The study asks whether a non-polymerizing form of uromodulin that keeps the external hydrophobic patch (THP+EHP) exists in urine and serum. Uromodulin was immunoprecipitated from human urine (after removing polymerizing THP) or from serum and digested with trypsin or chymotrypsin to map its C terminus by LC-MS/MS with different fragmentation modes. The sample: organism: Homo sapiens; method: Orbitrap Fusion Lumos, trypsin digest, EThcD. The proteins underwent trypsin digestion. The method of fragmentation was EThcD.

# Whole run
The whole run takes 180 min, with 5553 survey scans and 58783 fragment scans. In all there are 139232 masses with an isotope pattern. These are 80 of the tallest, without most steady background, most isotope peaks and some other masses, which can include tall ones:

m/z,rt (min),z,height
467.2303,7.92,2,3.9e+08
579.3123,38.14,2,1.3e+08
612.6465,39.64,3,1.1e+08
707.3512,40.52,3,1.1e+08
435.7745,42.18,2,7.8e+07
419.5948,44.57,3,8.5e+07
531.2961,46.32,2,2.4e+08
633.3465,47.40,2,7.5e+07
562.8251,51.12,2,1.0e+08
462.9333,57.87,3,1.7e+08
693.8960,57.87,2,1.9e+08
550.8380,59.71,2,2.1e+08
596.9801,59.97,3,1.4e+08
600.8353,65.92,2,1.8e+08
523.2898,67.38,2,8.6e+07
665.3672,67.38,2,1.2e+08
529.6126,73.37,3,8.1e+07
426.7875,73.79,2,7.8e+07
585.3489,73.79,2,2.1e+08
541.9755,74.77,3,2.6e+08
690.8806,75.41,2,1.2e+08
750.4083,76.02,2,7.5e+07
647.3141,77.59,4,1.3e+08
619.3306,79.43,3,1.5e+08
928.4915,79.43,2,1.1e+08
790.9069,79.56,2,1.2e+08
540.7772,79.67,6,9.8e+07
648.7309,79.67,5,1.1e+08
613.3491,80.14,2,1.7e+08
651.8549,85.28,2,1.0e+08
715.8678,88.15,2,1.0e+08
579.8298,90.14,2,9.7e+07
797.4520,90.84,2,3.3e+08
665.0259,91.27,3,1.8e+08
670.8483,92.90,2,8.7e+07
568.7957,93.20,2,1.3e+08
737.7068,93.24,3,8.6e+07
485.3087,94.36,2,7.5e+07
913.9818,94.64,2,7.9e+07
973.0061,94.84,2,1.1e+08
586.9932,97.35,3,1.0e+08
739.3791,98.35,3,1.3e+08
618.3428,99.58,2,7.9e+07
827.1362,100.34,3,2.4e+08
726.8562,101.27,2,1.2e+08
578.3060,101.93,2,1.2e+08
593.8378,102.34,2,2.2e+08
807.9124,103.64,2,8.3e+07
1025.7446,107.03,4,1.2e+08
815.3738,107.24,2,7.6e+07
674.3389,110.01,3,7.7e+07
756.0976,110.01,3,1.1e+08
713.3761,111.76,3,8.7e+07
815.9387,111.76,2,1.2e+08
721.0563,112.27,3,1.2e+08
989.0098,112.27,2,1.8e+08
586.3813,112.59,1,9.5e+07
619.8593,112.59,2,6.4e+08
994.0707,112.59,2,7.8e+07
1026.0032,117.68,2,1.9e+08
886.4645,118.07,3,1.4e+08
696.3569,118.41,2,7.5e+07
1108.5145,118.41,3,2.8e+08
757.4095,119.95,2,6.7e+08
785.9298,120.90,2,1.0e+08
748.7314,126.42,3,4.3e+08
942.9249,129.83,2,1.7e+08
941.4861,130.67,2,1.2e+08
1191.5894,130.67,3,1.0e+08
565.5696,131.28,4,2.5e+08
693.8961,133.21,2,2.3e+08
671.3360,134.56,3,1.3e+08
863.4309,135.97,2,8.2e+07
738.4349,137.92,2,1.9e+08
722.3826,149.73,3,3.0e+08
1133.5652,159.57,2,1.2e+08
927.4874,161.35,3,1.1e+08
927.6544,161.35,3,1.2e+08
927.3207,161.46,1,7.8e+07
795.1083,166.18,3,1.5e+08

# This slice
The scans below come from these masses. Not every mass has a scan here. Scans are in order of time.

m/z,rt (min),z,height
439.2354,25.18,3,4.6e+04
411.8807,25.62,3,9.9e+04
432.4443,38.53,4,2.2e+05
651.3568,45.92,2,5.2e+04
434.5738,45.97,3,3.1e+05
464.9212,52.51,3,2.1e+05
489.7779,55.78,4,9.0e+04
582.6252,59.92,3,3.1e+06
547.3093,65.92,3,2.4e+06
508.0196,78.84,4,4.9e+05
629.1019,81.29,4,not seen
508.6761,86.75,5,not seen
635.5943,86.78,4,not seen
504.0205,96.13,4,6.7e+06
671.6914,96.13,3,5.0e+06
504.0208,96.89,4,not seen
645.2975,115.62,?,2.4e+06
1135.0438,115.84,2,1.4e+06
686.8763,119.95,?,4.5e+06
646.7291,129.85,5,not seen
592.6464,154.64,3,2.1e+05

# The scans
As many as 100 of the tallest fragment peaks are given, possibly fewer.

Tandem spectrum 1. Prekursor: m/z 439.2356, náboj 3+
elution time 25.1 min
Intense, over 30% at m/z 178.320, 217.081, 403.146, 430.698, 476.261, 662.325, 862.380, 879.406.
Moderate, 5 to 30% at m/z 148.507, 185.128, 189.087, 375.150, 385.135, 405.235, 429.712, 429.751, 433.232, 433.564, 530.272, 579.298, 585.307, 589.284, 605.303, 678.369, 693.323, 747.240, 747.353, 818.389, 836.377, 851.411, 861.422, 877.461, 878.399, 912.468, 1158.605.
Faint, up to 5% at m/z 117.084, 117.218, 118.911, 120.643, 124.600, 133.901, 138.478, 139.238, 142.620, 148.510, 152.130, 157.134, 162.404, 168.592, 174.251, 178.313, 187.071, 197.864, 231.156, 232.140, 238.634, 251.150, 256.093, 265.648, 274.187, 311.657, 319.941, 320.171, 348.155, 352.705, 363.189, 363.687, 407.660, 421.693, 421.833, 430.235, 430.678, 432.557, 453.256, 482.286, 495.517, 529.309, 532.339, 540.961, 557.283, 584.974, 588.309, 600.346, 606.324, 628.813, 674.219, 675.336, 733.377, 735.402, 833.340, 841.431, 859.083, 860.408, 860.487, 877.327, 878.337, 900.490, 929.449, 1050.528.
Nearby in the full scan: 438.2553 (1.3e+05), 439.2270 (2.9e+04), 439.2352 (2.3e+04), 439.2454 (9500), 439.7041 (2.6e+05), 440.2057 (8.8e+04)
Ions assigned: no ion series assigned
First choice: unassigned

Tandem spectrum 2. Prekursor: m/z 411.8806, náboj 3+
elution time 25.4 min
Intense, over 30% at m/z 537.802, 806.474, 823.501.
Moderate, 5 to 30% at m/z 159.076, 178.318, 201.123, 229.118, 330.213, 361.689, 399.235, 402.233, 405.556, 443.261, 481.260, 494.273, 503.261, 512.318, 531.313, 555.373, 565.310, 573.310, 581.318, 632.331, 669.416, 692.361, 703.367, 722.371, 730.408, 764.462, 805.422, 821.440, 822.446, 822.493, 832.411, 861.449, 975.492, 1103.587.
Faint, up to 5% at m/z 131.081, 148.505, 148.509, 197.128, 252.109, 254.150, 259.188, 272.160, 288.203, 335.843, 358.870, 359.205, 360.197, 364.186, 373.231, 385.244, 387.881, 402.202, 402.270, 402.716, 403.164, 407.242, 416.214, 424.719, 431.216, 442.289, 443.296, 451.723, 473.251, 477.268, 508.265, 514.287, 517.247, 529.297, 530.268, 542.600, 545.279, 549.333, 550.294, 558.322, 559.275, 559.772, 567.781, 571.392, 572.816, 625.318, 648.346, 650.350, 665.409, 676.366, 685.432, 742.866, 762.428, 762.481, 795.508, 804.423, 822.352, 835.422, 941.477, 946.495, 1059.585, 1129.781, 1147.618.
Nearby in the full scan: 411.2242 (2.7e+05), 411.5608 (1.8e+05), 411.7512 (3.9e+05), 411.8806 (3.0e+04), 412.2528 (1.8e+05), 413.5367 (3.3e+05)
Ions assigned: 503.261 -> y8 2+, 335.843 -> y8 3+, 567.781 -> y9 2+, 431.216 -> z3, 559.275 -> z4, 835.422 -> z6, 559.772 -> z9 2+, 229.118 -> b2, 676.366 -> c6, 804.423 -> c7, 941.477 -> c8, 201.123 -> a2
First choice: VEPGLYQHYK
Match confidence: very likely

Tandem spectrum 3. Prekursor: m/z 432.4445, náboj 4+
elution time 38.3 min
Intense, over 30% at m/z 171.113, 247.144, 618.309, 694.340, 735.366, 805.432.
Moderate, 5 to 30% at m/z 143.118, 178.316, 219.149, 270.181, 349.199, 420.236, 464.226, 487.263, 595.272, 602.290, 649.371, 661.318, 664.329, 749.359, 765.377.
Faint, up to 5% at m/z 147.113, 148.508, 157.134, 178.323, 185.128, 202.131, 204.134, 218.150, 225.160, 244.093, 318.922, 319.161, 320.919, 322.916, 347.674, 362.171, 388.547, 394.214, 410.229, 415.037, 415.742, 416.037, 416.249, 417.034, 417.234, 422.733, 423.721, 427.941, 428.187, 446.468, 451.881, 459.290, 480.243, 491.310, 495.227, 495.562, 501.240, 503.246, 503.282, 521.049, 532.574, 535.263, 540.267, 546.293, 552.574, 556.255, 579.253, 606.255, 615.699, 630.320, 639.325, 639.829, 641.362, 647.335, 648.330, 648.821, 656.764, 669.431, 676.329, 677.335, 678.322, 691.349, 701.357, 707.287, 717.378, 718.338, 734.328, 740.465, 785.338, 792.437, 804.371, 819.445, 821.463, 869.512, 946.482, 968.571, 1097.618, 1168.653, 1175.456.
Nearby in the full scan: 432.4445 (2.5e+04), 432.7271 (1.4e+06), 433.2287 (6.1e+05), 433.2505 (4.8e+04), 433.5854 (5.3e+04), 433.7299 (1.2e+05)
Ions assigned: 501.240 -> y7 2+, 495.227 -> y11 3+, 416.249 -> z3, 734.328 -> z11 2+, 532.574 -> z12 3+, 244.093 -> b2, 606.255 -> c5, 1175.456 -> c9, 656.764 -> c10 2+, 707.287 -> c11 2+, 785.338 -> c12 2+, 427.941 -> prec-H2O 4+, 428.187 -> prec-NH3 4+, 495.562 -> y11 3+ isotope
First choice: DQMVDHWMDHTRR
Match confidence: very likely
Likely also present: VAVDDFAK, charge 2, m/z 432.73; its peaks: 147.113 -> y1, 171.113 -> b2, 218.150 -> y2, 270.181 -> b3, 480.243 -> y4, 595.272 -> y5, 694.340 -> y6, 718.338 -> b7, 765.377 -> y7

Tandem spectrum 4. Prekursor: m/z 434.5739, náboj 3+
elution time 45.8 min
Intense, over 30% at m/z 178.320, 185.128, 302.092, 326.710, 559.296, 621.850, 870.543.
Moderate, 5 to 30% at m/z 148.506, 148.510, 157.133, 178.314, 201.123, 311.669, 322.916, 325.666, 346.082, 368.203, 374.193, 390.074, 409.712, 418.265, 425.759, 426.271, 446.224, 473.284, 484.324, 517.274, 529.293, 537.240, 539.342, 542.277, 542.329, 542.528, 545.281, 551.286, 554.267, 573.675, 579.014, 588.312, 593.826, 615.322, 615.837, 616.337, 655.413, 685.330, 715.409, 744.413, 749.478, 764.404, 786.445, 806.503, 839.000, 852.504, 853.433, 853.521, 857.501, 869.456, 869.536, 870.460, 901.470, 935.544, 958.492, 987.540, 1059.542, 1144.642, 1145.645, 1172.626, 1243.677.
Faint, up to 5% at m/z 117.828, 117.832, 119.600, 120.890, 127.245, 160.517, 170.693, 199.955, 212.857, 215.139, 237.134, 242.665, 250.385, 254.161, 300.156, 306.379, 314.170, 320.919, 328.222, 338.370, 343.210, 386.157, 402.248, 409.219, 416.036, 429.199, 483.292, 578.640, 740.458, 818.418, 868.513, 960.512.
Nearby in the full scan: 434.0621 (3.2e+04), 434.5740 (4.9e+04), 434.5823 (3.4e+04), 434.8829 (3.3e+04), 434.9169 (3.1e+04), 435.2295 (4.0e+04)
Ions assigned: 418.265 -> y4, 559.296 -> y10 2+, 615.837 -> y11 2+, 402.248 -> z4, 517.274 -> z5, 588.312 -> z6, 744.413 -> z7, 857.501 -> z8, 551.286 -> z10 2+, 185.128 -> b2, 300.156 -> b3, 429.199 -> b4, 542.277 -> b5, 446.224 -> c4, 715.409 -> c6, 786.445 -> c7, 901.470 -> c8, 958.492 -> c9, 1059.542 -> c10, 1172.626 -> c11, 201.123 -> y4-NH3 2+, 987.540 -> z9+H, 157.133 -> a2, 616.337 -> y11 2+ isotope
First choice: ALDELRADGTLK
Match confidence: near certain

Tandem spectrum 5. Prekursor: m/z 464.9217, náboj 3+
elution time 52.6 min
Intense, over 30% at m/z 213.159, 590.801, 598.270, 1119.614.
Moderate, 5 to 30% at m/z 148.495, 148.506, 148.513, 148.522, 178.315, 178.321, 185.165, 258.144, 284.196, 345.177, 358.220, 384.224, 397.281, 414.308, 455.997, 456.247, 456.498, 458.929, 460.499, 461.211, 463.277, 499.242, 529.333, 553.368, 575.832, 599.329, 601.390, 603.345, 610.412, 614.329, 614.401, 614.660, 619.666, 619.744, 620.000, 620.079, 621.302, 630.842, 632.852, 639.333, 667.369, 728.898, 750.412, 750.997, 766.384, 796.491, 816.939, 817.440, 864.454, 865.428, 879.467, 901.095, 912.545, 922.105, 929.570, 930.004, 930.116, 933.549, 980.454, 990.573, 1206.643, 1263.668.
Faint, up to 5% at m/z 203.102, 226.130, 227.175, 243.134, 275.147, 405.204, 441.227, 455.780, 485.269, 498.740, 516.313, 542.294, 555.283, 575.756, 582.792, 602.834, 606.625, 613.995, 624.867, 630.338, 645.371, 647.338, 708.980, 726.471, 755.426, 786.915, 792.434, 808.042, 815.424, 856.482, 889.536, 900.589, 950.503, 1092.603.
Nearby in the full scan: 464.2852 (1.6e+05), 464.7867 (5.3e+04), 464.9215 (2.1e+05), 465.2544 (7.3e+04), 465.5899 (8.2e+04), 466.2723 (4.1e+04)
Ions assigned: 441.227 -> y9 2+, 498.740 -> y10 2+, 555.283 -> y11 2+, 590.801 -> y12 2+, 647.338 -> y13 2+, 275.147 -> z3, 461.211 -> z5, 598.270 -> z6, 865.428 -> z9, 980.454 -> z10, 582.792 -> z12 2+, 639.333 -> z13 2+, 213.159 -> b2, 284.196 -> b3, 397.281 -> b4, 414.308 -> c4, 529.333 -> c5, 796.491 -> c8, 933.549 -> c9, 990.573 -> c10, 1119.614 -> c11, 1206.643 -> c12, 1263.668 -> c13, 185.165 -> a2
First choice: VIALDLPGHGESGK
Match confidence: near certain

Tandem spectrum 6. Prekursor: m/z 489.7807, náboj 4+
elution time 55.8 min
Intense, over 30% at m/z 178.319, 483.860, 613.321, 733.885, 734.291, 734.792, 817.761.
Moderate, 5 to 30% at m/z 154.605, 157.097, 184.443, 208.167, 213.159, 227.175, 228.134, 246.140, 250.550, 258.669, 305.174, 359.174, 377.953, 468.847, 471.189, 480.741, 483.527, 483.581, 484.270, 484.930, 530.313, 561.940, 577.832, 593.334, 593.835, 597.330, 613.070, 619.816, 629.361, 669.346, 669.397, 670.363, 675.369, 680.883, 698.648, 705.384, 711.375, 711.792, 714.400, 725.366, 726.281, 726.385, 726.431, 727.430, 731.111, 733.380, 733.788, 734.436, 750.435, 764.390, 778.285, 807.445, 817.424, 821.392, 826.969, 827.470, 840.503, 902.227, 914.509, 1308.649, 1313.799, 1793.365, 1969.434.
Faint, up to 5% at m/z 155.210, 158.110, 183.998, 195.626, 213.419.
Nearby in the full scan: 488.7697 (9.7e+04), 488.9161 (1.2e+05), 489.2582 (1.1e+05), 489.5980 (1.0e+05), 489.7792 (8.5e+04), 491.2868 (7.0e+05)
Ions assigned: no ion series assigned
First choice: unidentified

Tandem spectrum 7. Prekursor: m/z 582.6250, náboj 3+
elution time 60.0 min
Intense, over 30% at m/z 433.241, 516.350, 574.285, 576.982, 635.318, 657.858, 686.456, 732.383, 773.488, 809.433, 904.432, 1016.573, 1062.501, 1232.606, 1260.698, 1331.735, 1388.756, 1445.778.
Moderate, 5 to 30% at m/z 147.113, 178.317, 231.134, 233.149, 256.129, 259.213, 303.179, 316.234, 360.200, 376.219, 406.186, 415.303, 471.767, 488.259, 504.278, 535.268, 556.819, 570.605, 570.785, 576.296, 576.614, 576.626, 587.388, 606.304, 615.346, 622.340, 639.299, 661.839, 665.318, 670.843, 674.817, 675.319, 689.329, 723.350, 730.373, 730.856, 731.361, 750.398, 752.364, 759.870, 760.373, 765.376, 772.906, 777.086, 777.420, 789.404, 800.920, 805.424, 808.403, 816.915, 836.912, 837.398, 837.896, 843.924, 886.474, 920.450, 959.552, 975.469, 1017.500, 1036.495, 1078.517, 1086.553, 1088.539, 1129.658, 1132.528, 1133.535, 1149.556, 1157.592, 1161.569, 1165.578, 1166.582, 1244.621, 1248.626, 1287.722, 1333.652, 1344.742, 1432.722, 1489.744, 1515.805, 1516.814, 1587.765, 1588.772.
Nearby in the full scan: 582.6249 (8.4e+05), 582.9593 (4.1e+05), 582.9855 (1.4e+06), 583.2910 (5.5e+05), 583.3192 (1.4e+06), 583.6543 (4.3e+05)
Ions assigned: 406.186 -> y3, 606.304 -> y5, 639.299 -> y11 2+, 674.817 -> y12 2+, 731.361 -> y13 2+, 759.870 -> y14 2+, 1017.500 -> z9, 1132.528 -> z10, 723.350 -> z13 2+, 808.403 -> z15 2+, 836.912 -> z16 2+, 535.268 -> b11 2+, 570.785 -> b12 2+, 670.843 -> b14 2+, 615.346 -> c7, 730.373 -> c8, 886.474 -> c9, 1086.553 -> c11, 1157.592 -> c12, 1244.621 -> c13, 1588.772 -> c16, 1133.535 -> z10+H, 661.839 -> b14-H2O 2+, 1587.765 -> c16-H, 576.626 -> prec-H2O 3+, 675.319 -> y12 2+ isotope, 760.373 -> y14 2+ isotope
First choice: GGLGLAEDRAEASIAC[+57.0215]R
Match confidence: likely
Close rivals: GGLGLAEDRAEASLAC[+57.0215]R - long shot
I/L variants: identical fragment masses.
Likely also present: IKGVTAVSADGLMAGGATK, charge 3, m/z 582.99; its peaks: 147.113 -> y1, 376.219 -> y4, 433.241 -> y5, 504.278 -> y6, 635.318 -> y7, 805.424 -> y9, 920.450 -> y10, 1078.517 -> y12, 1248.626 -> y14

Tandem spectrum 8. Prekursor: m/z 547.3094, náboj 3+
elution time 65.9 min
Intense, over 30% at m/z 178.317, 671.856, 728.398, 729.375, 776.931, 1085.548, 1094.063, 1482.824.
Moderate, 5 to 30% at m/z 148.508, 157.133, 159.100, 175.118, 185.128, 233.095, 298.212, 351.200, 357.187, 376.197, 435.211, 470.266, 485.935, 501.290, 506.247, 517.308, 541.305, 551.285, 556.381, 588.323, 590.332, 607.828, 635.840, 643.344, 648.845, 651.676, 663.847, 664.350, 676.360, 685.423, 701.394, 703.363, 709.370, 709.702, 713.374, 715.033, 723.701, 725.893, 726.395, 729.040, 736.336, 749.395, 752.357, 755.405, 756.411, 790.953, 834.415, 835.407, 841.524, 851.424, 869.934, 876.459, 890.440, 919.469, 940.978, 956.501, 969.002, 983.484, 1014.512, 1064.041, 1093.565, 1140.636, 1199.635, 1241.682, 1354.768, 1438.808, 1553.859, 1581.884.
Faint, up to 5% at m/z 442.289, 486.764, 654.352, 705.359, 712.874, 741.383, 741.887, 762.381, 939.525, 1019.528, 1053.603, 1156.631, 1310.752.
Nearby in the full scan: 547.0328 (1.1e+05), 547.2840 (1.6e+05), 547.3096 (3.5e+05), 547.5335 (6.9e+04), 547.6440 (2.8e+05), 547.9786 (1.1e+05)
Ions assigned: 175.118 -> y1, 517.308 -> y4, 701.394 -> y6, 351.200 -> y6 2+, 486.764 -> y8 2+, 551.285 -> y9 2+, 607.828 -> y10 2+, 643.344 -> y11 2+, 671.856 -> y12 2+, 728.398 -> y13 2+, 485.935 -> y13 3+, 159.100 -> z1, 501.290 -> z4, 588.323 -> z5, 956.501 -> z8, 1085.548 -> z9, 663.847 -> z12 2+, 776.931 -> z14 2+, 185.128 -> b2, 298.212 -> b3, 939.525 -> b9, 470.266 -> b9 2+, 556.381 -> c6, 685.423 -> c7, 841.524 -> c8, 1053.603 -> c10, 1140.636 -> c11, 1241.682 -> c12, 1354.768 -> c13, 1482.824 -> c14, 1199.635 -> z10+H, 1553.859 -> z14+H, 442.289 -> c5-H, 157.133 -> a2, 541.305 -> prec-H2O 3+
First choice: ALIGALERDPSTLQR
Match confidence: near certain

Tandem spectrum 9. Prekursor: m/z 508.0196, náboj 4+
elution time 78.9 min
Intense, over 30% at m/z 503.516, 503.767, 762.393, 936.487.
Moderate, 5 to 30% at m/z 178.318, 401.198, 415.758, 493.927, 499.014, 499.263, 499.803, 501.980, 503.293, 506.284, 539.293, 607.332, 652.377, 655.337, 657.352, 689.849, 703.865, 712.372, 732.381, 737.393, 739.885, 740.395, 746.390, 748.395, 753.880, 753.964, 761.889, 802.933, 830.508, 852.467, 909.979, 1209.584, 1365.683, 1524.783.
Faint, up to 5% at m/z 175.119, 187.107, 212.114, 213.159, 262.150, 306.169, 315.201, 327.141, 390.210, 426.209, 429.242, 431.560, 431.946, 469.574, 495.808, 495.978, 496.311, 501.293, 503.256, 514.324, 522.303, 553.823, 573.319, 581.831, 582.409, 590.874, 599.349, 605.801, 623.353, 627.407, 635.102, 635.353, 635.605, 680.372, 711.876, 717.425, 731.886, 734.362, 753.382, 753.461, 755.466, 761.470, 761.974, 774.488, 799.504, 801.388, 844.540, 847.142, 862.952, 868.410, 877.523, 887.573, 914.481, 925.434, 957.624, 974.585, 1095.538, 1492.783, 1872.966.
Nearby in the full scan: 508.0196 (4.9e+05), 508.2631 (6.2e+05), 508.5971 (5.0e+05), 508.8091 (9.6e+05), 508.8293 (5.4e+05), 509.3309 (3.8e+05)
Ions assigned: 175.119 -> y1, 522.303 -> y4, 623.353 -> y5, 680.372 -> y6, 737.393 -> y7, 306.169 -> z2, 506.284 -> z4, 607.332 -> z5, 868.410 -> z8, 925.434 -> z9, 689.849 -> z13 2+, 746.390 -> z14 2+, 802.933 -> z15 2+, 852.467 -> z16 2+, 909.979 -> z17 2+, 635.353 -> b6, 573.319 -> b11 2+, 431.560 -> b12 3+, 469.574 -> b14 3+, 503.256 -> b15 3+, 212.114 -> c2, 327.141 -> c3, 426.209 -> c4, 539.293 -> c5, 652.377 -> c6, 877.523 -> c8, 495.808 -> c9 2+, 581.831 -> c11 2+, 712.372 -> c14 2+, 1524.783 -> c15, 862.952 -> c17 2+, 936.487 -> c18 2+, 1492.783 -> z14+H, 503.516 -> prec-H2O 4+, 503.767 -> prec-NH3 4+, 213.159 -> internal-VI
First choice: HGDVILKPLDGM[+15.9949]GGTSIFR
Match confidence: near certain
Likely also present: SVLTLLQSR, charge 2, m/z 508.81; its peaks: 187.107 -> b2, 262.150 -> y2, 390.210 -> y3, 503.293 -> y4, 514.324 -> b5, 627.407 -> b6, 717.425 -> y6, 755.466 -> b7, 830.508 -> y7

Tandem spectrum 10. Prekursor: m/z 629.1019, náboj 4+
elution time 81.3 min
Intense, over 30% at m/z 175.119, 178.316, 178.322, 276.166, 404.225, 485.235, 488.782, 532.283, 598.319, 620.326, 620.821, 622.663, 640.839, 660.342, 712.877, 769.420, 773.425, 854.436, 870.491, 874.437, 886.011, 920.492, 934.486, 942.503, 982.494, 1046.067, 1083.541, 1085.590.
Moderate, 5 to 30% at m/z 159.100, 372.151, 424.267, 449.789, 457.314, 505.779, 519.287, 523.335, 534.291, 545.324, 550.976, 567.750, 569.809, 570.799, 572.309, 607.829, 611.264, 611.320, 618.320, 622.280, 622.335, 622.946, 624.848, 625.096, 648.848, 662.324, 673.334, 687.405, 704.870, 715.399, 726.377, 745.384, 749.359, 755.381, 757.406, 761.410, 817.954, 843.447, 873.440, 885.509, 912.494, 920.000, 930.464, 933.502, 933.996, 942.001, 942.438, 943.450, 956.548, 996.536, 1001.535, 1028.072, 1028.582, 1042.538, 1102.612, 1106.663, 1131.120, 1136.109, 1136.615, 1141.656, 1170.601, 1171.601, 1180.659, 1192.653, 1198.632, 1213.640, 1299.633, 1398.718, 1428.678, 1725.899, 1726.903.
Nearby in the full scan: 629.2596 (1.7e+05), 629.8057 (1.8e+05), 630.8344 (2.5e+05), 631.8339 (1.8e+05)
Ions assigned: 761.410 -> y7, 570.799 -> y11 2+, 648.848 -> y12 2+, 712.877 -> y13 2+, 769.420 -> y14 2+, 550.976 -> y15 3+, 933.502 -> y17 2+, 745.384 -> z7, 873.440 -> z8, 930.464 -> z9, 640.839 -> z12 2+, 704.870 -> z13 2+, 817.954 -> z15 2+, 996.536 -> z19 2+, 1046.067 -> z20 2+, 1102.612 -> z21 2+, 1131.120 -> z22 2+, 1180.659 -> z23 2+, 488.782 -> b10 2+, 545.324 -> b11 2+, 687.405 -> b13 2+, 424.267 -> c4, 523.335 -> c5, 1106.663 -> c11, 885.509 -> c17 2+, 1028.072 -> c20 2+, 1085.590 -> c21 2+, 1136.109 -> c22 2+, 1192.653 -> c23 2+, 624.848 -> prec-NH3 4+, 625.096 -> prec-NH3 4+ isotope, 886.011 -> c17 2+ isotope, 1028.582 -> c20 2+ isotope, 1136.615 -> c22 2+ isotope
First choice: HVGLVAASQLLQRPPGQTPSDTLK
Match confidence: near certain

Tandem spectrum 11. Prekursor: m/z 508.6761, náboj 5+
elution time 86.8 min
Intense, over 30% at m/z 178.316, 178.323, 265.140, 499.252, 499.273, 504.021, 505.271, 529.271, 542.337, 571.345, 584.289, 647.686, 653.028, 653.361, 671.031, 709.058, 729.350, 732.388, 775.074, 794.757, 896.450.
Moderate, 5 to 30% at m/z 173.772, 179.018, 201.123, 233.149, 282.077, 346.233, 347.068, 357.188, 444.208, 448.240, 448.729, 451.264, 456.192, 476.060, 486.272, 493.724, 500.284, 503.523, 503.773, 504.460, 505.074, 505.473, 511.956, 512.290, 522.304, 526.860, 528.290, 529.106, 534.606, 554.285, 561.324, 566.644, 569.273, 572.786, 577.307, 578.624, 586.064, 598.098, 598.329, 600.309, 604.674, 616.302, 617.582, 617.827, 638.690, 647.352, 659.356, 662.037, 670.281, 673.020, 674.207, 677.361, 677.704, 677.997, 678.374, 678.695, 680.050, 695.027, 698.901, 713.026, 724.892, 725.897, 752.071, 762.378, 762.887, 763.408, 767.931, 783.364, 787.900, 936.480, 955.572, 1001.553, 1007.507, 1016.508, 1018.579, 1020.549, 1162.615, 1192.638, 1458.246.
Ions assigned: 529.271 -> y4, 265.140 -> y4 2+, 600.309 -> y5, 534.606 -> y13 3+, 584.289 -> z5, 1007.507 -> z8, 572.786 -> z9 2+, 616.302 -> z10 2+, 729.350 -> z12 2+, 732.388 -> z18 3+, 775.074 -> z19 3+, 201.123 -> b2, 598.329 -> b15 3+, 647.352 -> b16 3+, 671.031 -> b17 3+, 955.572 -> c8, 542.337 -> c9 2+, 698.901 -> c12 2+, 511.956 -> c13 3+, 653.028 -> c16 3+, 709.058 -> c18 3+, 752.071 -> c19 3+, 794.757 -> c20 3+, 505.074 -> prec-H2O 5+, 505.271 -> prec-NH3 5+, 505.473 -> prec-NH3 5+ isotope, 512.290 -> c13 3+ isotope, 647.686 -> b16 3+ isotope, 653.361 -> c16 3+ isotope
First choice: LSQIVIHFKEPSHYIFAPEQR
Match confidence: near certain

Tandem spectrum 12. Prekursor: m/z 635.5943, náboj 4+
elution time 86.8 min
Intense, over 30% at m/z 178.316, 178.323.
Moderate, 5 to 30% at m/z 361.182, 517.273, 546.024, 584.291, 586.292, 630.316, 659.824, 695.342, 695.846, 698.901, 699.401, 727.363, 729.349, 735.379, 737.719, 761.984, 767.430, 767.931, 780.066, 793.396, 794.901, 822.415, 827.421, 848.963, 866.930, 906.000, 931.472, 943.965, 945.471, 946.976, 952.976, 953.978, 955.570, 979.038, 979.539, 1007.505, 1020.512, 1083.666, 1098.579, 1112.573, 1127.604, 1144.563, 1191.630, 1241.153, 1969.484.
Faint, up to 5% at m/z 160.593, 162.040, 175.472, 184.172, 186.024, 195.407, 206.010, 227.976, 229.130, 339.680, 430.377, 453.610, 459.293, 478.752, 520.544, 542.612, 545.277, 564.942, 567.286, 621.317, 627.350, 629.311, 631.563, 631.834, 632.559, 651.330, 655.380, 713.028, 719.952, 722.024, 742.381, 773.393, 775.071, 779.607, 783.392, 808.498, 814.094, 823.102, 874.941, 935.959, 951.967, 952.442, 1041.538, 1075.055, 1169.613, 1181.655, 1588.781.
Same neutral mass as scan 11, at another charge and at about the same time. The peaks in common include that scan's c8, c12 2+, z5, z8, z12 2+ and z19 3+.
Ions assigned: 874.941 -> y14 2+, 629.311 -> y15 3+, 737.719 -> y18 3+, 584.291 -> z5, 1007.505 -> z8, 1144.563 -> z9, 729.349 -> z12 2+, 793.396 -> z13 2+, 866.930 -> z14 2+, 1041.538 -> z17 2+, 775.071 -> z19 3+, 459.293 -> c4, 808.498 -> c7, 955.570 -> c8, 1083.666 -> c9, 655.380 -> c11 2+, 698.901 -> c12 2+, 767.430 -> c13 2+, 848.963 -> c14 2+, 979.038 -> c16 2+, 1127.604 -> c19 2+, 1191.630 -> c20 2+, 699.401 -> c12 2+ isotope, 767.931 -> c13 2+ isotope, 979.539 -> c16 2+ isotope
First choice: LSQIVIHFKEPSHYIFAPEQR
Match confidence: near certain

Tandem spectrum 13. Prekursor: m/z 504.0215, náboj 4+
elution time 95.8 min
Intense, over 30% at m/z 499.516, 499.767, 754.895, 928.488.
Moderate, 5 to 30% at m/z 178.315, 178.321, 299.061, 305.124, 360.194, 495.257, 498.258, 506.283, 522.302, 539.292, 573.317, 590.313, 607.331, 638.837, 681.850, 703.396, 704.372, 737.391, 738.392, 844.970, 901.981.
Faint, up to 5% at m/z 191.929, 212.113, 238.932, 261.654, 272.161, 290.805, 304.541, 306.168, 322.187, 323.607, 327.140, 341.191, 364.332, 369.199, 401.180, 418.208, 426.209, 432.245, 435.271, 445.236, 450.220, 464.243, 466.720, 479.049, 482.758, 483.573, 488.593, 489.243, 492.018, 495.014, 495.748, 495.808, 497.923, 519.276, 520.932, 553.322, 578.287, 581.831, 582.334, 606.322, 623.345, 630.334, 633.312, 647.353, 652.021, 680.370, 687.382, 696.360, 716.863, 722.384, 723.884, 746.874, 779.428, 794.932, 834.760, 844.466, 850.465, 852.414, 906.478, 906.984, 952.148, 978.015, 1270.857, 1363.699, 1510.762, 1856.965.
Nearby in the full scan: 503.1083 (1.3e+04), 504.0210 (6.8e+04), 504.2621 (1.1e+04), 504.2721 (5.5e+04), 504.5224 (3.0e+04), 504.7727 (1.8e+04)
Relative to scan 9, the neutral mass is about 15.99 Da lighter. Recurring here: scan 9's c11 2+, y4, y5, y6, y7, z2, z4 and z5. Shifted by that mass, divided by the ion's charge: scan 9's b14 3+ to 464.243, b15 3+ to 497.923, c14 2+ to 704.372, c18 2+ to 928.488, z8 to 852.414.
Ions assigned: 322.187 -> y2, 435.271 -> y3, 522.302 -> y4, 261.654 -> y4 2+, 623.345 -> y5, 680.370 -> y6, 737.391 -> y7, 369.199 -> y7 2+, 306.168 -> z2, 506.283 -> z4, 607.331 -> z5, 852.414 -> z8, 681.850 -> z13 2+, 738.392 -> z14 2+, 794.932 -> z15 2+, 844.466 -> z16 2+, 901.981 -> z17 2+, 573.317 -> b11 2+, 638.837 -> b12 2+, 445.236 -> b13 3+, 464.243 -> b14 3+, 497.923 -> b15 3+, 212.113 -> c2, 327.140 -> c3, 426.209 -> c4, 539.292 -> c5, 495.808 -> c9 2+, 553.322 -> c10 2+, 581.831 -> c11 2+, 647.353 -> c12 2+, 704.372 -> c14 2+, 754.895 -> c15 2+, 928.488 -> c18 2+, 606.322 -> y5-NH3, 360.194 -> y7-H2O 2+, 722.384 -> z7+H, 1363.699 -> z13+H, 499.516 -> prec-H2O 4+, 499.767 -> prec-NH3 4+, 582.334 -> c11 2+ isotope
First choice: HGDVILKPLDGMGGTSIFR
Match confidence: near certain

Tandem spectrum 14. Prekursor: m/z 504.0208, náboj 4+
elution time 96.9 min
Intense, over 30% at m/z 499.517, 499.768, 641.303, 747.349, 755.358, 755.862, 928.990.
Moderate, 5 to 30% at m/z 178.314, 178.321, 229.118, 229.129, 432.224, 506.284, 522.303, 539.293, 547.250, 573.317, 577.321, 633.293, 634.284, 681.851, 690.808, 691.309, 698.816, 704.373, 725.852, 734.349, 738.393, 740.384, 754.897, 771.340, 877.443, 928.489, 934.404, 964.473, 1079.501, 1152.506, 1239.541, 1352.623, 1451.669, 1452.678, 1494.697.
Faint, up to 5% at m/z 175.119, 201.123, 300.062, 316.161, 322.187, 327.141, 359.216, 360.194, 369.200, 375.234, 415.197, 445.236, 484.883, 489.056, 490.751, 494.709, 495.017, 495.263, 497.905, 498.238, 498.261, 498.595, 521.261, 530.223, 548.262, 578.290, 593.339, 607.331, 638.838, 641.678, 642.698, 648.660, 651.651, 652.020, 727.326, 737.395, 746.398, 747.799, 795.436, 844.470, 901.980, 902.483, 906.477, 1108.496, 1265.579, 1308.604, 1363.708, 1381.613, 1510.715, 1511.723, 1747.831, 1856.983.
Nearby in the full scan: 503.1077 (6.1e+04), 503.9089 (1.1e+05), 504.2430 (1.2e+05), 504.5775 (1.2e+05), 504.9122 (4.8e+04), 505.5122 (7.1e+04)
Same precursor as scan 13. Shared peaks include that scan's y7, y7 2+, z4, z5, z13 2+, z14 2+, z16 2+ and z17 2+.
Ions assigned: 175.119 -> y1, 322.187 -> y2, 522.303 -> y4, 737.395 -> y7, 369.200 -> y7 2+, 506.284 -> z4, 607.331 -> z5, 681.851 -> z13 2+, 738.393 -> z14 2+, 844.470 -> z16 2+, 901.980 -> z17 2+, 573.317 -> b11 2+, 638.838 -> b12 2+, 445.236 -> b13 3+, 327.141 -> c3, 539.293 -> c5, 704.373 -> c14 2+, 754.897 -> c15 2+, 928.489 -> c18 2+, 360.194 -> y7-H2O 2+, 1363.708 -> z13+H, 499.517 -> prec-H2O 4+, 499.768 -> prec-NH3 4+, 902.483 -> z17 2+ isotope, 928.990 -> c18 2+ isotope
First choice: HGDVILKPLDGMGGTSIFR
Match confidence: near certain
Likely also present: LDWDSHYAFSLR, charge 3, m/z 503.91; its peaks: 229.118 -> b2, 375.234 -> y3, 415.197 -> b3, 530.223 -> b4, 593.339 -> y5

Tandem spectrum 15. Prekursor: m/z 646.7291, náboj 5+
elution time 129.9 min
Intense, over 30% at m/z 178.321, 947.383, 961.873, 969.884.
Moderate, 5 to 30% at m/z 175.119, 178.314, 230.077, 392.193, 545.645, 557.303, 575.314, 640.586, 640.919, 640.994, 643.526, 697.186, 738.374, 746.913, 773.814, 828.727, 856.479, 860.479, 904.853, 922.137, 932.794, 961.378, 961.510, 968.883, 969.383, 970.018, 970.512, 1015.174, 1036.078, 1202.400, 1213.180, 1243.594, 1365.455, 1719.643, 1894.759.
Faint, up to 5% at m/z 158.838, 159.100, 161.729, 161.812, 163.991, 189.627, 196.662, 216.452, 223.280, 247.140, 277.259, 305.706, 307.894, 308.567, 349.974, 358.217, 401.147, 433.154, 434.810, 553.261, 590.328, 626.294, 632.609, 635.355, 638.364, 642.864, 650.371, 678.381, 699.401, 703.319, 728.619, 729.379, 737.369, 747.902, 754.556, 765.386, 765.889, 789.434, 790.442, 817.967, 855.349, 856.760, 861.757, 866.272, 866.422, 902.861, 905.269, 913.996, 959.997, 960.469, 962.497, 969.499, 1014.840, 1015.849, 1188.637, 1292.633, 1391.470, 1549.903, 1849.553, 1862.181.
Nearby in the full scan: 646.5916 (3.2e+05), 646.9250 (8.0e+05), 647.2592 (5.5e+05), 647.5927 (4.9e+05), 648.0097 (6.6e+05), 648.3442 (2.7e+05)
Ions assigned: no ion series assigned
First choice: no peptide assigned

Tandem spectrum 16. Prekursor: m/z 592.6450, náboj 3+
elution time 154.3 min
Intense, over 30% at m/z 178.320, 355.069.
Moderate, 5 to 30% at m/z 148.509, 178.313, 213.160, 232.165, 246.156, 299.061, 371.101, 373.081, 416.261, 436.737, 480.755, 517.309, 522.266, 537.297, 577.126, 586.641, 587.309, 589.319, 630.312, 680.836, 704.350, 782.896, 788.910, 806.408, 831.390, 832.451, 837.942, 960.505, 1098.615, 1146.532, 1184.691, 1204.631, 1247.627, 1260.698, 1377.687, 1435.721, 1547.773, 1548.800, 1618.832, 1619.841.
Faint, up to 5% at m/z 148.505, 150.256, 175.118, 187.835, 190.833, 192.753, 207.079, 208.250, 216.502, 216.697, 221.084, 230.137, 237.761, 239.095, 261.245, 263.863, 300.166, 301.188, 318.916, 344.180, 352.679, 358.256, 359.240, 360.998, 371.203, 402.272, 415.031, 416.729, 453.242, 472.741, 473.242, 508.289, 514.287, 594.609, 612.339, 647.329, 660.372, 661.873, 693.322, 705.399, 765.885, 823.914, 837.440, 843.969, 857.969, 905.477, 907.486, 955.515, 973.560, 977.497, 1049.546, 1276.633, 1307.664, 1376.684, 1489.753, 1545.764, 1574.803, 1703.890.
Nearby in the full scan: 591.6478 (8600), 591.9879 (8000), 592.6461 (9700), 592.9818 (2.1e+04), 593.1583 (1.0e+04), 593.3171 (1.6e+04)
Ions assigned: 175.118 -> y1, 246.156 -> y2, 359.240 -> y3, 416.261 -> y4, 517.309 -> y5, 832.451 -> y8, 416.729 -> y8 2+, 1204.631 -> y11, 230.137 -> z2, 1545.764 -> z14, 823.914 -> z15 2+, 344.180 -> b3, 831.390 -> b7, 1146.532 -> b10, 232.165 -> c2, 589.319 -> c5, 1276.633 -> c11, 1377.687 -> c12, 1618.832 -> c15, 514.287 -> y10-NH3 2+, 1376.684 -> c12-H, 586.641 -> prec-H2O 3+, 1619.841 -> c15 isotope
First choice: ITEVEC[+57.0215]VISDLTGIAR
Match confidence: near certain

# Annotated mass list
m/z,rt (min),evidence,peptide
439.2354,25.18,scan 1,unknown
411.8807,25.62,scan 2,VEPGLYQHYK
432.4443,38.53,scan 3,DQMVDHWMDHTRR
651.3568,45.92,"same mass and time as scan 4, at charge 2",ALDELRADGTLK
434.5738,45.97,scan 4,ALDELRADGTLK
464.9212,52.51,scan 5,VIALDLPGHGESGK
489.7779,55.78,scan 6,unknown
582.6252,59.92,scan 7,GGLGLAEDRAEASIAC[+57.0215]R (I or L uncertain)
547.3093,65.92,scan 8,ALIGALERDPSTLQR
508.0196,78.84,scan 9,HGDVILKPLDGM[+15.9949]GGTSIFR
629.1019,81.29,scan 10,HVGLVAASQLLQRPPGQTPSDTLK
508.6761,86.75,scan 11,LSQIVIHFKEPSHYIFAPEQR
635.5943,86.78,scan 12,LSQIVIHFKEPSHYIFAPEQR
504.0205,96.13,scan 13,HGDVILKPLDGMGGTSIFR
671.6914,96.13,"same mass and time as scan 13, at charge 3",HGDVILKPLDGMGGTSIFR
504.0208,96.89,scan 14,HGDVILKPLDGMGGTSIFR
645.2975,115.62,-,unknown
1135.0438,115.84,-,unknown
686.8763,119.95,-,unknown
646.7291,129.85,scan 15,unknown
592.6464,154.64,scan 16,ITEVEC[+57.0215]VISDLTGIAR